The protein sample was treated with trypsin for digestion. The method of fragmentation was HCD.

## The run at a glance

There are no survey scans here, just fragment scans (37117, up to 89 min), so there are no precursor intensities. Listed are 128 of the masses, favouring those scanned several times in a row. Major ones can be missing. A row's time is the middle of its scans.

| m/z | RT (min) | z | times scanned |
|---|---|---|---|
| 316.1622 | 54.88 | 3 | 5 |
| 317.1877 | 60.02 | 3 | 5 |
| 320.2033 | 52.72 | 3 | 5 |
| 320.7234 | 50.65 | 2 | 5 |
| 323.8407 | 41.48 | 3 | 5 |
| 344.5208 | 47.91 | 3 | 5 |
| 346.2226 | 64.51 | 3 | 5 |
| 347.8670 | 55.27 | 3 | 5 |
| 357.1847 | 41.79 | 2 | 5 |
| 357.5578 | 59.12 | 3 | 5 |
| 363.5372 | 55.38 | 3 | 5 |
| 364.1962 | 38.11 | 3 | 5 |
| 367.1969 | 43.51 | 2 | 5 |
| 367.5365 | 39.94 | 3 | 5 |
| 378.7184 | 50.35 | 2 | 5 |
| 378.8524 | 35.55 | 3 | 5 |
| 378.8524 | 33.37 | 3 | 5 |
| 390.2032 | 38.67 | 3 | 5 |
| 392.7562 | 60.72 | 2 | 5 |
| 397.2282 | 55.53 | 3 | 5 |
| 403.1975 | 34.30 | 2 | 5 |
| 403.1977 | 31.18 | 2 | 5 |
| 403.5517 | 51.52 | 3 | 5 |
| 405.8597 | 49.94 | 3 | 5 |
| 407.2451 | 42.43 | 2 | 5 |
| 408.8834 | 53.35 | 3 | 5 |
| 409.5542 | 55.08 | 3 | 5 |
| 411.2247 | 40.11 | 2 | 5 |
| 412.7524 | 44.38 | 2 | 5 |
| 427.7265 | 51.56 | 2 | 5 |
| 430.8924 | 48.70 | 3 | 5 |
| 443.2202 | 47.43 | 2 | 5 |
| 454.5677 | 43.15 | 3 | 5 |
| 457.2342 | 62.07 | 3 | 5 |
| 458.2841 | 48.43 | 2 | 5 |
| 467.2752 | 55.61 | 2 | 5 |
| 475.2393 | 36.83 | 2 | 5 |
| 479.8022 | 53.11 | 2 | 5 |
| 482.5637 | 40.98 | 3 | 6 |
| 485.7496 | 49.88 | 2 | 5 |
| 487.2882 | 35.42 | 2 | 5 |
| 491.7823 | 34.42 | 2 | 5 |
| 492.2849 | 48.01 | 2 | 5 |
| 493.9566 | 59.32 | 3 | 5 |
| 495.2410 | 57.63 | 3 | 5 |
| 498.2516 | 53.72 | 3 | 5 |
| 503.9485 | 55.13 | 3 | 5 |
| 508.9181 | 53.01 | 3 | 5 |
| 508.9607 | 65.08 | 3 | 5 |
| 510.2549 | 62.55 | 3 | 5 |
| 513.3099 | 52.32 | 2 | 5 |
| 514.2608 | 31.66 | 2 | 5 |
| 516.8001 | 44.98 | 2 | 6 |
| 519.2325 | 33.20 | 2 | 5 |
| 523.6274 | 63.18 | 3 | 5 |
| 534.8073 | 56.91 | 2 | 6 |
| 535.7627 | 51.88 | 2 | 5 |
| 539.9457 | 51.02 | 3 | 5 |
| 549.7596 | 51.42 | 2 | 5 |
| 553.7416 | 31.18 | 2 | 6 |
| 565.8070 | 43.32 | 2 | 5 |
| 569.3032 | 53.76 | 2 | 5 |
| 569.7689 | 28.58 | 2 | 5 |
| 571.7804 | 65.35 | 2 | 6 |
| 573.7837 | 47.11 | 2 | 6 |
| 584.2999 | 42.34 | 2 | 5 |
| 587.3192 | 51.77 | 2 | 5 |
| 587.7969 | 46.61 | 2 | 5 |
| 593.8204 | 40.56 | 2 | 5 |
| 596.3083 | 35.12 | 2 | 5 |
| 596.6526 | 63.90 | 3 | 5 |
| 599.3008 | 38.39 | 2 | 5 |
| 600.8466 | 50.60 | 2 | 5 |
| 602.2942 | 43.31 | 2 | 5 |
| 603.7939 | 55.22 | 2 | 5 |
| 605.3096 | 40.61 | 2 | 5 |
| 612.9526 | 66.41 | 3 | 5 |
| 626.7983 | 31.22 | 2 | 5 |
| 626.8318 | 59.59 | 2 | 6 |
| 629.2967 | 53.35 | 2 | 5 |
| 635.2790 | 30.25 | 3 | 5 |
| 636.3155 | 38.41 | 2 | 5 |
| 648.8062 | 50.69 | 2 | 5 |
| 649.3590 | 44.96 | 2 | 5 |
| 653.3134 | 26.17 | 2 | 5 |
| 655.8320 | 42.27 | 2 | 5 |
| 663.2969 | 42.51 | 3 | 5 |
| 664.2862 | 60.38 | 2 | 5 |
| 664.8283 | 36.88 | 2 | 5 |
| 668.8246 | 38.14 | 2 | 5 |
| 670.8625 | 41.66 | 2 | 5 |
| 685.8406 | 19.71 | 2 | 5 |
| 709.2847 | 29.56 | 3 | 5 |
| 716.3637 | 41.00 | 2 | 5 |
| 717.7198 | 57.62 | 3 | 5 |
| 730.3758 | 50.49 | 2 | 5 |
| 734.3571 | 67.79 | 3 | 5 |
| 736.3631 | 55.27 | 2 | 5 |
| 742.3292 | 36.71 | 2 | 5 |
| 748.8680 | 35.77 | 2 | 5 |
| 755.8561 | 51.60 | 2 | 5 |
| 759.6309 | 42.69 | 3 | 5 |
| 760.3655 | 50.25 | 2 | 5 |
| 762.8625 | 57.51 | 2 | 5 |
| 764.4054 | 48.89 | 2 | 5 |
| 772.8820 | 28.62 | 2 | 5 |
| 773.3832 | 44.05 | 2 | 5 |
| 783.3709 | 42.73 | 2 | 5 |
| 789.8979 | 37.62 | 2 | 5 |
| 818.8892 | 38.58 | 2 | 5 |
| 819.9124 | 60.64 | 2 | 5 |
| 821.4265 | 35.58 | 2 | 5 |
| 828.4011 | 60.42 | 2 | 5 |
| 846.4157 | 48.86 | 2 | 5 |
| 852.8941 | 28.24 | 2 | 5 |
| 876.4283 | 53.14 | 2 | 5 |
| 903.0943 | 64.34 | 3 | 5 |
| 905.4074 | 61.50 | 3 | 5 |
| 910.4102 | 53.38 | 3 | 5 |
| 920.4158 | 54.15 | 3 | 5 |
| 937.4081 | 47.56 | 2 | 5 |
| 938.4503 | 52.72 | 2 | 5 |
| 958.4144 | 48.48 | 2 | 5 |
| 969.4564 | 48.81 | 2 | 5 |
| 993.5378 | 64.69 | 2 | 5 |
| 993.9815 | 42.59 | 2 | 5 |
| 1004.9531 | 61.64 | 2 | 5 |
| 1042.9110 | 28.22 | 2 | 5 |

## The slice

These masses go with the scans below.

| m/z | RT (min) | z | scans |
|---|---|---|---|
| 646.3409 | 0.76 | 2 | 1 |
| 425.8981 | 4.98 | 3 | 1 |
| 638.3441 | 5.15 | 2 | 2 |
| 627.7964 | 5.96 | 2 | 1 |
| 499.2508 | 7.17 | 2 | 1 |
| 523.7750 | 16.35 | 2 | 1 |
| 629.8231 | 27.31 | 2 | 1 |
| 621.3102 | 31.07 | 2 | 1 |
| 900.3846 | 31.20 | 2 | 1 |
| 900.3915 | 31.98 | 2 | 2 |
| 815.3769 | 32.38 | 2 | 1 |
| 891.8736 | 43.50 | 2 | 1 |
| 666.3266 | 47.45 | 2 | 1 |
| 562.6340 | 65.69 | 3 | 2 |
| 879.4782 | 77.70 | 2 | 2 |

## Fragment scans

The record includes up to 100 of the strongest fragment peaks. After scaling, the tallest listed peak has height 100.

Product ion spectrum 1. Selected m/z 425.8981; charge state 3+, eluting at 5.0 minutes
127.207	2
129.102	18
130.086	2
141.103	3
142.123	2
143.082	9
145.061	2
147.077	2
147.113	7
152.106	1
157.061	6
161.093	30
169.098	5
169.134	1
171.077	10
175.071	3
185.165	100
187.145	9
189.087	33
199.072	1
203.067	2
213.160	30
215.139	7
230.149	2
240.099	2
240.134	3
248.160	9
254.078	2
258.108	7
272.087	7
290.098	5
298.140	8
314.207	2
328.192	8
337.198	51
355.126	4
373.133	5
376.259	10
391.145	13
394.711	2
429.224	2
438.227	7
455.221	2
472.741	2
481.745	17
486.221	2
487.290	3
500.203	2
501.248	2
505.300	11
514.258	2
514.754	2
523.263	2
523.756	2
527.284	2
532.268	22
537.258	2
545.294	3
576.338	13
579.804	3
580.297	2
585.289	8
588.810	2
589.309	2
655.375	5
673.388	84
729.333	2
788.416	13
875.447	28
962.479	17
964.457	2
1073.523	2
Best hit: VLTSSDPAEKTK (confident)
Peaks accounted for:
mz,ion
129.10,y1-H2O
130.09,y1-NH3
141.10,int. PA-CO
147.08,int. SS-CO
147.11,y1
157.06,int. SS-H2O
161.09,int. TS-CO
169.10,int. PA
171.08,int. TS-H2O
175.07,int. SS
185.17,a2
187.15,int. LT-CO
189.09,int. TS
203.07,int. SD
213.16,b2
215.14,int. LT
230.15,y2-H2O
248.16,y2
272.09,int. SSD-H2O
290.10,int. SSD
298.14,int. PAE
314.21,b3
328.19,y6-H2O++
337.20,y6++
376.26,y3
391.15,int. TSSD
394.71,y7++
429.22,y8-H2O++
438.23,y8++
472.74,y9-H2O++
481.75,y9++
487.29,y4-H2O
505.30,y4
523.26,y10-H2O++
523.76,y10-NH3++
527.28,int. PAEKT
532.27,y10++
576.34,y5
579.80,y11-H2O++
580.30,y11-NH3++
585.29,b6-H2O
588.81,y11++
589.31,y11++ isotope
655.38,y6-H2O
673.39,y6
788.42,y7
875.45,y8
962.48,y9

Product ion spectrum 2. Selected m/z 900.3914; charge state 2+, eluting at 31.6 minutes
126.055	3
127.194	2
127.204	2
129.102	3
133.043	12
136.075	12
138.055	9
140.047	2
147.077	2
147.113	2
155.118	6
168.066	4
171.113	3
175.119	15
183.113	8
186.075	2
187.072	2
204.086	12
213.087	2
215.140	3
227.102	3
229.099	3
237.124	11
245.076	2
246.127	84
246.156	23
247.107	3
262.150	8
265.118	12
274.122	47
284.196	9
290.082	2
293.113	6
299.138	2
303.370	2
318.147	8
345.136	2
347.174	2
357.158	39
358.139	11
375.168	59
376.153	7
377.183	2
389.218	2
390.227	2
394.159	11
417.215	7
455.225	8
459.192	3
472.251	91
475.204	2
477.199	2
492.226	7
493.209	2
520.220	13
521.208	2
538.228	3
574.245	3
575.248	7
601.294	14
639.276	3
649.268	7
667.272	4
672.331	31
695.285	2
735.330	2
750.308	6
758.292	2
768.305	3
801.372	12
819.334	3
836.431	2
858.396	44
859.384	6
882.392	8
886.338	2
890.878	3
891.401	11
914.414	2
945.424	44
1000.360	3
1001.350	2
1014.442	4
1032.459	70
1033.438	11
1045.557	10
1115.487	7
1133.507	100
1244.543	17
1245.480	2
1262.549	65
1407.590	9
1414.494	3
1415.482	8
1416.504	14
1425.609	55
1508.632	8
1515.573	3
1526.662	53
Best hit: C(+57.02)LTYETSSGEAEPEAR (confident)
Peaks accounted for:
mz,ion
133.04,a1
136.08,imm Y
175.12,y1
187.07,int. GE
215.14,int. LT
227.10,int. EP
237.12,int. TY-CO
246.13,a2
246.16,y2
247.11,int. TY-H2O
265.12,int. TY
274.12,b2
293.11,int. YE
347.17,a3
357.16,b3-H2O
375.17,b3
394.16,int. TYE
455.23,y4-NH3
472.25,y4
520.22,b4-H2O
538.23,b4
601.29,y5
639.28,a5
649.27,b5-H2O
667.27,b5
672.33,y6
750.31,b6-H2O
801.37,y7
858.40,y8
945.42,y9
1014.44,y10-H2O
1032.46,y10
1115.49,y11-H2O
1133.51,y11
1244.54,y12-H2O
1262.55,y12
1526.66,y14

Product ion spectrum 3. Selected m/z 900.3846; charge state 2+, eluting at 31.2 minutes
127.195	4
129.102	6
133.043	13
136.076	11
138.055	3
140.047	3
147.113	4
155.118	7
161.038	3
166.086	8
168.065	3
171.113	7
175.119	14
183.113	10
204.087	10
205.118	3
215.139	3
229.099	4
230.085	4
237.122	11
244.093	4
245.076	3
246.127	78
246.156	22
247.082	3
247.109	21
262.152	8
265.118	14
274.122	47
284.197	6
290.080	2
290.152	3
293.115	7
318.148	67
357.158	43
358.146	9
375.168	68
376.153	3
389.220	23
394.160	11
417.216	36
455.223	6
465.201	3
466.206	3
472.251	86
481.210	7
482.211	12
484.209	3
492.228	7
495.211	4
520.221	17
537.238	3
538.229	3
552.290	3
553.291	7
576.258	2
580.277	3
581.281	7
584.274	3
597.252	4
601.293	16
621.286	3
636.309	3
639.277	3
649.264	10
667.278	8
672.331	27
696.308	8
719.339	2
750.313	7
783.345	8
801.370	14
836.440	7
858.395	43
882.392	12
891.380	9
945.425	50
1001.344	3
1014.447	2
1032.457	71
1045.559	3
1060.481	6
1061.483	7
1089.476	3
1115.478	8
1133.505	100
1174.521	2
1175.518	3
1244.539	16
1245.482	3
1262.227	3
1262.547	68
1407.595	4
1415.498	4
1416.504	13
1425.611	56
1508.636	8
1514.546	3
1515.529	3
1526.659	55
The same precursor as scan 2 and at about the same time. Shared peaks include that scan's y6, y7, y8, y9, y10, y11, y12 and y14.
Best hit: C(+57.02)LTYETSSGEAEPEAR (fairly confident)
Peaks accounted for:
mz,ion
133.04,a1
136.08,imm Y
175.12,y1
215.14,int. LT
237.12,int. TY-CO
246.13,a2
246.16,y2
247.11,int. TY-H2O
265.12,int. TY
274.12,b2
293.12,int. YE
357.16,b3-H2O
375.17,b3
394.16,int. TYE
455.22,y4-NH3
472.25,y4
495.21,int. TYET
520.22,b4-H2O
538.23,b4
601.29,y5
639.28,a5
649.26,b5-H2O
667.28,b5
672.33,y6
750.31,b6-H2O
801.37,y7
858.40,y8
891.38,prec-H2O++
945.43,y9
1014.45,y10-H2O
1032.46,y10
1133.51,y11
1244.54,y12-H2O
1262.55,y12
1508.64,y14-H2O
1526.66,y14

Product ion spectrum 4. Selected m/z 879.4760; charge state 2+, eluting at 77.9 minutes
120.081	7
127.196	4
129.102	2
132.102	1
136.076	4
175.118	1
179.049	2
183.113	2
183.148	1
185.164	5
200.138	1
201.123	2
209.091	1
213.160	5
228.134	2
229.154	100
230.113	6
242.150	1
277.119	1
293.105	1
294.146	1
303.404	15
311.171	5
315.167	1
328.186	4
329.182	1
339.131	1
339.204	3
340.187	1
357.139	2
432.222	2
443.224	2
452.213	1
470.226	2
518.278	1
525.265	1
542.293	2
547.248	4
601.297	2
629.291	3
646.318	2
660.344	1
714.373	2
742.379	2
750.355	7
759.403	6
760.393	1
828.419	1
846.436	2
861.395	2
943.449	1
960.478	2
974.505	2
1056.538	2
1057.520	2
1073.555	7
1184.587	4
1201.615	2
Best hit: VLDFGNISNLQVTQPL (confident)
Peaks accounted for:
mz,ion
120.08,imm F
132.10,y1
183.11,int. IS-H2O
185.16,a2
200.14,int. NI-CO
201.12,int. IS
213.16,b2
228.13,int. NI
229.15,y2
230.11,int. TQ
242.15,int. LQ
311.17,int. QVT-H2O
315.17,int. NIS
328.19,b3
329.18,int. QVT
339.20,y3-H2O
340.19,y3-NH3
432.22,int. FGNI
443.22,int. SNLQ
629.29,b6-NH3
646.32,b6
742.38,b7-NH3
759.40,b7
828.42,b8-H2O
846.44,b8
943.45,b9-NH3
960.48,b9
1056.54,b10-NH3
1073.56,b10
1184.59,b11-NH3
1201.62,b11

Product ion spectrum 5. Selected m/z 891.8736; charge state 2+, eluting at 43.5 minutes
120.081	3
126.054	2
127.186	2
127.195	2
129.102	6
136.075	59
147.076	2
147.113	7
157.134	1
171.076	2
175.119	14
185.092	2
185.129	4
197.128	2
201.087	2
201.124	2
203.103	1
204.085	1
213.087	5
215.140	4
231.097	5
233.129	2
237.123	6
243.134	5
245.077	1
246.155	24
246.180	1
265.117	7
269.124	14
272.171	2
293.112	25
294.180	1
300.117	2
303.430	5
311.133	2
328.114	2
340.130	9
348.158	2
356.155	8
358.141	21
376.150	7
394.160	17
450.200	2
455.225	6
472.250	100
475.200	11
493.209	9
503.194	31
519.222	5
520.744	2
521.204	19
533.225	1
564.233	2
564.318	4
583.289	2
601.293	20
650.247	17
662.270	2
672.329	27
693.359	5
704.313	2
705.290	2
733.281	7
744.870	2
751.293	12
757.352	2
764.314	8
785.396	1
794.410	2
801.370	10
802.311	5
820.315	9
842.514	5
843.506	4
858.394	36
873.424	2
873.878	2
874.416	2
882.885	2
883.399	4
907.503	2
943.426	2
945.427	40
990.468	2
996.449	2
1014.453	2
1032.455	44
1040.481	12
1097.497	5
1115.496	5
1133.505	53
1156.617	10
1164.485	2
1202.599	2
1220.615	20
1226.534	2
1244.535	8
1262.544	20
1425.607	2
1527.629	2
Relative to scan 3, the neutral mass is about 17.02 Da lighter. Shared peaks include that scan's y5, y6, y7, y8, y9, y10, y11 and y12. Shifted by that mass: that scan's b3 to 358.14, b4 to 521.20, b5 to 650.25.
Best hit: C(+39.99)LTYETSSGEAEPEAR (leaning)
Peaks accounted for:
mz,ion
136.08,imm Y
175.12,y1
197.13,int. LT-H2O
201.09,int. EA
203.10,int. ET-CO
213.09,int. ET-H2O
215.14,int. LT
231.10,int. ET
237.12,int. TY-CO
246.16,y2
265.12,int. TY
293.11,int. YE
340.13,b3-H2O
358.14,b3
376.15,int. TYE-H2O
394.16,int. TYE
455.23,y4-NH3
472.25,y4
493.21,a4
503.19,b4-H2O
521.20,b4
601.29,y5
650.25,b5
672.33,y6
733.28,b6-H2O
751.29,b6
801.37,y7
820.32,b7-H2O
858.39,y8
945.43,y9
1014.45,y10-H2O
1032.46,y10
1115.50,y11-H2O
1133.51,y11
1244.54,y12-H2O
1262.54,y12
1425.61,y13

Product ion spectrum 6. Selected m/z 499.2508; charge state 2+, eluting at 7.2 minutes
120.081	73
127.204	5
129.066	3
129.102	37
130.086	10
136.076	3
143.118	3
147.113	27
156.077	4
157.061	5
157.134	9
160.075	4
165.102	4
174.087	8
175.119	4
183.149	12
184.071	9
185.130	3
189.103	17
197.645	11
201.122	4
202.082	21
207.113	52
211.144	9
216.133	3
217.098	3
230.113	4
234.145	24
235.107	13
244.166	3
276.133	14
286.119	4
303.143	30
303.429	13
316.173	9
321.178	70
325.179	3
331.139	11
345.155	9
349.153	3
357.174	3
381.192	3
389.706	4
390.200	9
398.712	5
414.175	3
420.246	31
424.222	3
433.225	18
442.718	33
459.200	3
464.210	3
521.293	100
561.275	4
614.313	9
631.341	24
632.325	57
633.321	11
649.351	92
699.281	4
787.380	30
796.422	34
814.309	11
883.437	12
Best hit: GGSFQTVSSK (confident)
Peaks accounted for:
mz,ion
120.08,imm F
129.10,y1-H2O
130.09,y1-NH3
147.11,y1
174.09,a3
184.07,b3-H2O
201.12,int. TV
202.08,b3
207.11,int. SF-CO
216.13,y2-H2O
217.10,int. SF-H2O
230.11,int. QT
234.15,y2
235.11,int. SF
276.13,int. FQ
316.17,y6-H2O++
321.18,y3
325.18,y6++
331.14,b4-H2O
349.15,b4
389.71,y7-H2O++
390.20,y7-NH3++
398.71,y7++
420.25,y4
433.23,y8-H2O++
459.20,b5-H2O
521.29,y5
631.34,y6-H2O
632.33,y6-NH3
649.35,y6
796.42,y7

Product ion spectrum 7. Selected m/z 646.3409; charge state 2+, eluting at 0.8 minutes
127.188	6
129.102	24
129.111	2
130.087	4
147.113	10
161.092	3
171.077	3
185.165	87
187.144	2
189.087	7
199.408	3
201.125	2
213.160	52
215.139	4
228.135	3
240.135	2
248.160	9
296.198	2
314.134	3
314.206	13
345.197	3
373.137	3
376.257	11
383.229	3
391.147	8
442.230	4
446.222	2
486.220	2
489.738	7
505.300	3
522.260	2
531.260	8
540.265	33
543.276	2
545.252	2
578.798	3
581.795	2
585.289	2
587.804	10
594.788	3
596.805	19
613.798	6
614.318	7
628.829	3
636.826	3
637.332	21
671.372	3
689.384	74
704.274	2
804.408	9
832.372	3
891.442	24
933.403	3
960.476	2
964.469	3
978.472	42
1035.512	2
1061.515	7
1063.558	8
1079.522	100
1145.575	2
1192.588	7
Compared with scan 1, the neutral mass is about 15.99 Da heavier. Shared peaks include that scan's b2, b3, y1, y2, y3 and y4. Shifted by that mass, divided by the ion's charge: that scan's y6 to 689.38, y6++ to 345.20, y7 to 804.41, y8 to 891.44, y8++ to 446.22.
Best hit: VLTSSDP(+15.99)AEKTK (leaning)
Peaks accounted for:
mz,ion
129.10,y1-H2O
130.09,y1-NH3
147.11,y1
161.09,int. TS-CO
171.08,int. TS-H2O
185.17,a2
187.14,int. LT-CO
189.09,int. TS
213.16,b2
215.14,int. LT
248.16,y2
296.20,b3-H2O
314.13,int. P(+15.99)AE
314.21,b3
345.20,y6++
376.26,y3
383.23,b4-H2O
391.15,int. TSSD
442.23,int. P(+15.99)AEK
446.22,y8++
489.74,y9++
505.30,y4
531.26,y10-H2O++
540.27,y10++
543.28,int. P(+15.99)AEKT
585.29,b6-H2O
587.80,y11-H2O++
596.81,y11++
637.33,prec-H2O++
671.37,y6-H2O
689.38,y6
804.41,y7
891.44,y8
960.48,y9-H2O
978.47,y9
1061.52,y10-H2O
1079.52,y10
1145.58,b11
1192.59,y11

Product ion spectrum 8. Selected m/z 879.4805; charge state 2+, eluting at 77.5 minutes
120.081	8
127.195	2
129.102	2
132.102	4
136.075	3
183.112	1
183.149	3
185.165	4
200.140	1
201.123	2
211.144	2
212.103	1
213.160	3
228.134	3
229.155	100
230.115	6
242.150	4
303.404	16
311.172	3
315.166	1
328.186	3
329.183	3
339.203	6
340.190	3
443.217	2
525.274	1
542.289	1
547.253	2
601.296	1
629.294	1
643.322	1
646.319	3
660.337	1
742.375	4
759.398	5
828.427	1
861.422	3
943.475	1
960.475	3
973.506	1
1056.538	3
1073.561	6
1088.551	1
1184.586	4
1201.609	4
The same precursor as scan 4 and at about the same time. Recurring here: scan 4's b3, b6, b7, b9, b10, b11, y1 and y2.
Best hit: VLDFGNISNLQVTQPL (confident)
Peaks accounted for:
mz,ion
120.08,imm F
132.10,y1
183.11,int. IS-H2O
185.17,a2
200.14,int. NI-CO
201.12,int. IS
211.14,y2-H2O
212.10,int. TQ-H2O
213.16,b2
228.13,int. NI
229.16,y2
230.12,int. TQ
242.15,int. LQ
311.17,int. QVT-H2O
315.17,int. NIS
328.19,b3
329.18,int. QVT
339.20,y3-H2O
340.19,y3-NH3
629.29,b6-NH3
646.32,b6
742.38,b7-NH3
759.40,b7
828.43,b8-H2O
960.48,b9
1056.54,b10-NH3
1073.56,b10
1184.59,b11-NH3
1201.61,b11

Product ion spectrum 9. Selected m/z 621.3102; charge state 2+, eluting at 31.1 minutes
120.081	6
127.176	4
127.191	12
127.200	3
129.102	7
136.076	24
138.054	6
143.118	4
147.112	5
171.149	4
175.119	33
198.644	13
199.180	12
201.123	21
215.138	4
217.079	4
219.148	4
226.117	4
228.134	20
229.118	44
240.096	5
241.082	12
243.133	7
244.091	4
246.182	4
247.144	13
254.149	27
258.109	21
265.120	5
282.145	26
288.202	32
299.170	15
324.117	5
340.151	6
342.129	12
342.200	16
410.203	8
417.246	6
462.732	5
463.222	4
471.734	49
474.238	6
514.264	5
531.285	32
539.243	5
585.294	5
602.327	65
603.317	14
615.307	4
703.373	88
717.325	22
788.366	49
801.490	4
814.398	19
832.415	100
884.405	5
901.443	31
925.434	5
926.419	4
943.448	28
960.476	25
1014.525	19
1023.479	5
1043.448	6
Best hit: (-17.03)-QAVQETANELR (confident)
Peaks accounted for:
mz,ion
175.12,y1
215.14,int. EL-CO
228.13,int. VQ
240.10,int. QE-H2O
243.13,int. EL
244.09,int. NE
254.15,a3
258.11,int. QE
265.12,b3-NH3
282.15,b3
288.20,y2
299.17,int. AVQ
410.20,b4
417.25,y3
471.73,y8-H2O++
514.26,y4-NH3
531.29,y4
539.24,b5
585.29,y5-NH3
602.33,y5
703.37,y6
814.40,y7-H2O
832.42,y7
943.45,y8-NH3
960.48,y8
Looks chimeric with: VEIIANEQGNR (2+), giving b2 229.12, b3 342.20, y4 474.24, y6 717.33, y7 788.37, y8 901.44

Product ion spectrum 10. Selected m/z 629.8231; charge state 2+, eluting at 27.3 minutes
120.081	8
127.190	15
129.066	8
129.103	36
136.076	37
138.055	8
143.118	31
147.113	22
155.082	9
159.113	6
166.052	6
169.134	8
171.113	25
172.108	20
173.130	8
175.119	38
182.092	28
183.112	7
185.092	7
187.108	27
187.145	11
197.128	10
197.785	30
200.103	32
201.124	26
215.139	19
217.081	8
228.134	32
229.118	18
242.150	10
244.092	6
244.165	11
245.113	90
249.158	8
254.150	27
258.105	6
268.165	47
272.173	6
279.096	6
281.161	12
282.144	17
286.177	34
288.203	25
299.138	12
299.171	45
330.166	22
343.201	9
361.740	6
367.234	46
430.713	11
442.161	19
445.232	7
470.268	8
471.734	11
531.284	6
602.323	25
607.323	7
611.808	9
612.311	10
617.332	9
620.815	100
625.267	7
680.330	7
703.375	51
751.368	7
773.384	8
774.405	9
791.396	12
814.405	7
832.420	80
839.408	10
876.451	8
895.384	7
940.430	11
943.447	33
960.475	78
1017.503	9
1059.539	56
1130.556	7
Relative to scan 9, the neutral mass is about 17.03 Da heavier. The peaks in common include scan 9's y1, y2, y4, y5, y6, y7 and y8. Moved by the same mass: that scan's b3 to 299.17.
Best hit: QAVQETANELR (confident)
Peaks accounted for:
mz,ion
143.12,int. AV-CO
171.11,int. AV
172.11,a2
175.12,y1
182.09,b2-H2O
200.10,b2
228.13,int. VQ
244.09,int. NE
281.16,b3-H2O
282.14,b3-NH3
288.20,y2
299.17,b3
471.73,y8-H2O++
531.28,y4
602.32,y5
620.82,prec-H2O++
703.38,y6
814.41,y7-H2O
832.42,y7
943.45,y8-NH3
960.48,y8
1059.54,y9

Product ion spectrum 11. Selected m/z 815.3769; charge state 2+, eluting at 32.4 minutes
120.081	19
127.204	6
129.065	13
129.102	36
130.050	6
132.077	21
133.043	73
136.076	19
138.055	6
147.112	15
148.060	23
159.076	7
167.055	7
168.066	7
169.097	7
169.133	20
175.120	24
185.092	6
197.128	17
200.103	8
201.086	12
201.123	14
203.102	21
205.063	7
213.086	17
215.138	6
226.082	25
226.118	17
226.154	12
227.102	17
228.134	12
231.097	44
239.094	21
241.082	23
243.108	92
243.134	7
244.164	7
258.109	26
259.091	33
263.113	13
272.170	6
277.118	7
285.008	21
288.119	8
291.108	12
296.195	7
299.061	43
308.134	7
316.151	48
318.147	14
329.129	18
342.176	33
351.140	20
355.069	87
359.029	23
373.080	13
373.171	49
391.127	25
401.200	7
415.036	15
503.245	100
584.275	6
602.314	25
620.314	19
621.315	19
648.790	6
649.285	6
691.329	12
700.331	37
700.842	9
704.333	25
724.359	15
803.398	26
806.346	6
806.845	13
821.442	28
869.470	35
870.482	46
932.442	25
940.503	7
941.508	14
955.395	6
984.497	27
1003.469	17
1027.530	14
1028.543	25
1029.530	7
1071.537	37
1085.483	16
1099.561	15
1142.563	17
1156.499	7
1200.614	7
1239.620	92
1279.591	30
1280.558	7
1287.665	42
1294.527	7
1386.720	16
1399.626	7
Best hit: TEC(+57.02)PASYSLTNTASK (confident)
Peaks accounted for:
mz,ion
129.10,y1-H2O
133.04,imm C(cam)
136.08,imm Y
147.11,y1
203.10,a2
213.09,b2-H2O
231.10,b2
329.13,int. C(+57.02)PA
391.13,b3
503.25,y5-NH3
620.31,y12++
621.32,y6
691.33,y13-H2O++
700.33,y13++
821.44,y8
984.50,y9
1071.54,y10
1142.56,y11
1239.62,y12
Looks chimeric with: NQVSTASAPAVVPSGDK (2+), giving b2 243.11, b3 342.18, y6 602.31, y9 869.47, y10 940.50

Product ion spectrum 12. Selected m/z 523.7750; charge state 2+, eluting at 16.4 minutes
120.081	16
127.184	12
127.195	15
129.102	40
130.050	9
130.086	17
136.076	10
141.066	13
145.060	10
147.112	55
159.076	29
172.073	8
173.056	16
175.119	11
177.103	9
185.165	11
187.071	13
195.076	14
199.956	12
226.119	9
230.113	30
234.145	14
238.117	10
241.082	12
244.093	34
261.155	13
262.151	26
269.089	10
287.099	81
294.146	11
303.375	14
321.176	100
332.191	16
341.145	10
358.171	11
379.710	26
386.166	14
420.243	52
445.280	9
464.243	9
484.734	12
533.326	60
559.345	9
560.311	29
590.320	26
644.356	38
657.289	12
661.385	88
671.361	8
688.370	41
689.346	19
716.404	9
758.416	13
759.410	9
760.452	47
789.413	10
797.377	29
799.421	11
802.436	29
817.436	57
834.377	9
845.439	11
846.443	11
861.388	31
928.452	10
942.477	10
Best hit: DGNVQLVSSK (confident)
Peaks accounted for:
mz,ion
129.10,y1-H2O
130.09,y1-NH3
145.06,a2
147.11,y1
172.07,int. GN
173.06,b2
234.15,y2
269.09,b3-H2O
287.10,b3
321.18,y3
358.17,a4
386.17,b4
420.24,y4
533.33,y5
644.36,y6-NH3
661.39,y6
760.45,y7

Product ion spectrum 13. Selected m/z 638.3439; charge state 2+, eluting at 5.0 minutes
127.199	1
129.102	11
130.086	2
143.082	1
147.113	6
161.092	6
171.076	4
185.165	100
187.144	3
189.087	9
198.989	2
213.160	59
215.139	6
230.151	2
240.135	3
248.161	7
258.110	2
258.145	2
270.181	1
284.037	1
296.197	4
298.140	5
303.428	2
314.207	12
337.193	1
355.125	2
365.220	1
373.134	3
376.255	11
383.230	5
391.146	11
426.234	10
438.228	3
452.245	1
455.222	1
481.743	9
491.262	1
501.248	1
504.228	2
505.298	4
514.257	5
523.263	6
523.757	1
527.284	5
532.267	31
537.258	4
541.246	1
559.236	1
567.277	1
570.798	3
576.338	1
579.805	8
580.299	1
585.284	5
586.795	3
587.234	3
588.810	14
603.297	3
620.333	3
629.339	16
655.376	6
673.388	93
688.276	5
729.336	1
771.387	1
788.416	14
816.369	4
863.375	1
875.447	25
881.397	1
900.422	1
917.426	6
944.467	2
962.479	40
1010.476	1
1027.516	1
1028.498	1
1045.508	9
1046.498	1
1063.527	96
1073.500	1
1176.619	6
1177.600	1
The same neutral mass as scan 1, at another charge and at about the same time. Recurring here: that scan's y6, y7, y8, y8++, y9, y9++, y10++ and y11++.
Best hit: VLTSSDPAEKTK (confident)
Peaks accounted for:
mz,ion
129.10,y1-H2O
130.09,y1-NH3
147.11,y1
161.09,int. TS-CO
171.08,int. TS-H2O
185.17,a2
187.14,int. LT-CO
189.09,int. TS
213.16,b2
215.14,int. LT
230.15,y2-H2O
240.14,int. EK-H2O
248.16,y2
258.15,int. EK
296.20,b3-H2O
298.14,int. PAE
314.21,b3
376.26,y3
383.23,b4-H2O
391.15,int. TSSD
426.23,int. PAEK
438.23,y8++
481.74,y9++
505.30,y4
523.26,y10-H2O++
523.76,y10-NH3++
527.28,int. PAEKT
532.27,y10++
576.34,y5
579.81,y11-H2O++
580.30,y11-NH3++
585.28,b6-H2O
588.81,y11++
603.30,b6
629.34,prec-H2O++
655.38,y6-H2O
673.39,y6
771.39,b8
788.42,y7
875.45,y8
944.47,y9-H2O
962.48,y9
1045.51,y10-H2O
1046.50,y10-NH3
1063.53,y10
1176.62,y11

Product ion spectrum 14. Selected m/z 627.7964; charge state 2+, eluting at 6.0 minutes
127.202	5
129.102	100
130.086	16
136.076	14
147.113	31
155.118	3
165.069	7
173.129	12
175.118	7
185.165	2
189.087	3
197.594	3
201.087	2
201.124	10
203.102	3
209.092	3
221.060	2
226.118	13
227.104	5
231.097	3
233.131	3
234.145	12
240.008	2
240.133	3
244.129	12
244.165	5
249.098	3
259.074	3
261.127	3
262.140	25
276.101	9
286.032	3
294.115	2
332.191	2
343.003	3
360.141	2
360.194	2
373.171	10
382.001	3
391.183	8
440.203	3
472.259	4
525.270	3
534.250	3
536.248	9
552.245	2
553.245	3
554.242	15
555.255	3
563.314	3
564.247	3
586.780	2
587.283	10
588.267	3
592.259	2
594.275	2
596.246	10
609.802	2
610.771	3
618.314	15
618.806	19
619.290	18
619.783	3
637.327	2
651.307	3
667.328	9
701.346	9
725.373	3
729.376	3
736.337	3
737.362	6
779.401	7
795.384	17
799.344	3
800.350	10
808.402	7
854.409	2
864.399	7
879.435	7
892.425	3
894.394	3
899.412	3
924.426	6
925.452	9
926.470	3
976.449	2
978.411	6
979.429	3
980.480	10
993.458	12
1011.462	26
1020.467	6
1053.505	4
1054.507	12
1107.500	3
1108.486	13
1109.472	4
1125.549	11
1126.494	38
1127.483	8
Best hit: KDSEGALYEDK (confident)
Peaks accounted for:
mz,ion
129.10,y1-H2O
130.09,y1-NH3
136.08,imm Y
147.11,y1
226.12,b2-H2O
227.10,b2-NH3
244.13,b2
262.14,y2
373.17,y3-H2O
391.18,y3
554.24,y4
588.27,b6
619.29,prec-NH3++
667.33,y5
701.35,b7
795.38,y7
864.40,b8
924.43,y8
993.46,b9
1011.46,y9
1108.49,b10
1109.47,y10-NH3
1126.49,y10

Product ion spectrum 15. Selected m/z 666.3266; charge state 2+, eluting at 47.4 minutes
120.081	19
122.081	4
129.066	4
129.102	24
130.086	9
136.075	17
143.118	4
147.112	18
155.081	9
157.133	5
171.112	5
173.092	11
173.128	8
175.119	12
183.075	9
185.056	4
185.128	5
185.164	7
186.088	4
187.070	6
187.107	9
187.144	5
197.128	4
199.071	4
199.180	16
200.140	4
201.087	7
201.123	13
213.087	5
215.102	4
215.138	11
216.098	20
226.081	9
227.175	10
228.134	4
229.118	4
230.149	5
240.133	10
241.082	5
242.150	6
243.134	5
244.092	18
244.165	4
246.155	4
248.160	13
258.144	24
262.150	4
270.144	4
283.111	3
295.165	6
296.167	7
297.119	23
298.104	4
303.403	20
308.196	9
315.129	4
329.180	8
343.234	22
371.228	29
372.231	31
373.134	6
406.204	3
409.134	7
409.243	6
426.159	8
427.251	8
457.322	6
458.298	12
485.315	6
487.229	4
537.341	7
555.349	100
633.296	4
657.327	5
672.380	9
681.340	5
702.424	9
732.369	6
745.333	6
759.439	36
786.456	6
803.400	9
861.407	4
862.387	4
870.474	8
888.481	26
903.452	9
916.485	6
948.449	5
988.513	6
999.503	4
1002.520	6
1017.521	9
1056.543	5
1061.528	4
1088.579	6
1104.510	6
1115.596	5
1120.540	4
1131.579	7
Best hit: EANEEGFPPITK (confident)
Peaks accounted for:
mz,ion
120.08,imm F
129.10,y1-H2O
130.09,y1-NH3
147.11,y1
173.09,a2
183.08,b2-H2O
201.09,b2
230.15,y2-H2O
248.16,y2
297.12,b3-H2O
298.10,b3-NH3
308.20,int. PPI
315.13,b3
343.23,y3-H2O
373.13,int. NEE
409.24,int. PPIT
426.16,b4-H2O
458.30,y4
537.34,y5-H2O
555.35,y5
657.33,prec-H2O++
702.42,y6
759.44,y7
870.47,y8-H2O
888.48,y8
1017.52,y9

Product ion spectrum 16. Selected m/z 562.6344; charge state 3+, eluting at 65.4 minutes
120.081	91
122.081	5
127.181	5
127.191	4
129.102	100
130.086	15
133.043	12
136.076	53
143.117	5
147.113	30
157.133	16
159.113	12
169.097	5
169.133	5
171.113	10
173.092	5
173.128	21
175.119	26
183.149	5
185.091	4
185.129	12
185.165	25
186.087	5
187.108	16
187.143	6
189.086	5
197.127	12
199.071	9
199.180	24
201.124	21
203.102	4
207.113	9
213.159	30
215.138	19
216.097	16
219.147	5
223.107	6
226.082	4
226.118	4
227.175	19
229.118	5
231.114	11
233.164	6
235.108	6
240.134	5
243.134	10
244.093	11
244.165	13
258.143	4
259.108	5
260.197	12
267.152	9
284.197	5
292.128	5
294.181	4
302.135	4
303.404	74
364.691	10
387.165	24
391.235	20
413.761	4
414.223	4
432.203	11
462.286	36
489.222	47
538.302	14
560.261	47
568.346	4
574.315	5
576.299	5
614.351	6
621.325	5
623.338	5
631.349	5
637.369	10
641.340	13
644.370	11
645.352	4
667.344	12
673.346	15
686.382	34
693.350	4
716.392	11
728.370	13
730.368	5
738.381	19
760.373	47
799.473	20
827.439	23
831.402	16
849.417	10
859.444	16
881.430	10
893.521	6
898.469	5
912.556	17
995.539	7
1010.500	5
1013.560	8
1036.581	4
Best hit: SVKGPVC(+57.02)VVSIAGPC(+57.02)R (confident)
Peaks accounted for:
mz,ion
133.04,imm C(cam)
159.11,a2
169.10,b2-H2O
175.12,y1
187.11,b2
226.12,int. AGP
364.69,b7++
414.22,b8++
432.20,y3
489.22,y4
560.26,y5
568.35,b6
673.35,y6
728.37,b7
760.37,y7
827.44,b8
859.44,y8
995.54,b10-H2O
1013.56,b10

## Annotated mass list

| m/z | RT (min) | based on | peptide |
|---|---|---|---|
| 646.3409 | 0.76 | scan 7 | VLTSSDP(+15.99)AEKTK (uncertain) |
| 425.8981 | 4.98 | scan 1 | VLTSSDPAEKTK |
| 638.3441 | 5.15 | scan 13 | VLTSSDPAEKTK |
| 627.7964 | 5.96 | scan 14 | KDSEGALYEDK |
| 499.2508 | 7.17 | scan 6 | GGSFQTVSSK |
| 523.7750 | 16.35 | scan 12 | DGNVQLVSSK |
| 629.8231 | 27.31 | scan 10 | QAVQETANELR |
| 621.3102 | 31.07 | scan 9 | (-17.03)-QAVQETANELR |
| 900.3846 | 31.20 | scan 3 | C(+57.02)LTYETSSGEAEPEAR |
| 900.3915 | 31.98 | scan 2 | C(+57.02)LTYETSSGEAEPEAR |
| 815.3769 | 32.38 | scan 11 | TEC(+57.02)PASYSLTNTASK |
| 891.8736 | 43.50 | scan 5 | C(+39.99)LTYETSSGEAEPEAR (uncertain) |
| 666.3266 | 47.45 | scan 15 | EANEEGFPPITK |
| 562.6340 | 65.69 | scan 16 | SVKGPVC(+57.02)VVSIAGPC(+57.02)R |
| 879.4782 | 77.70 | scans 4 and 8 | VLDFGNISNLQVTQPL |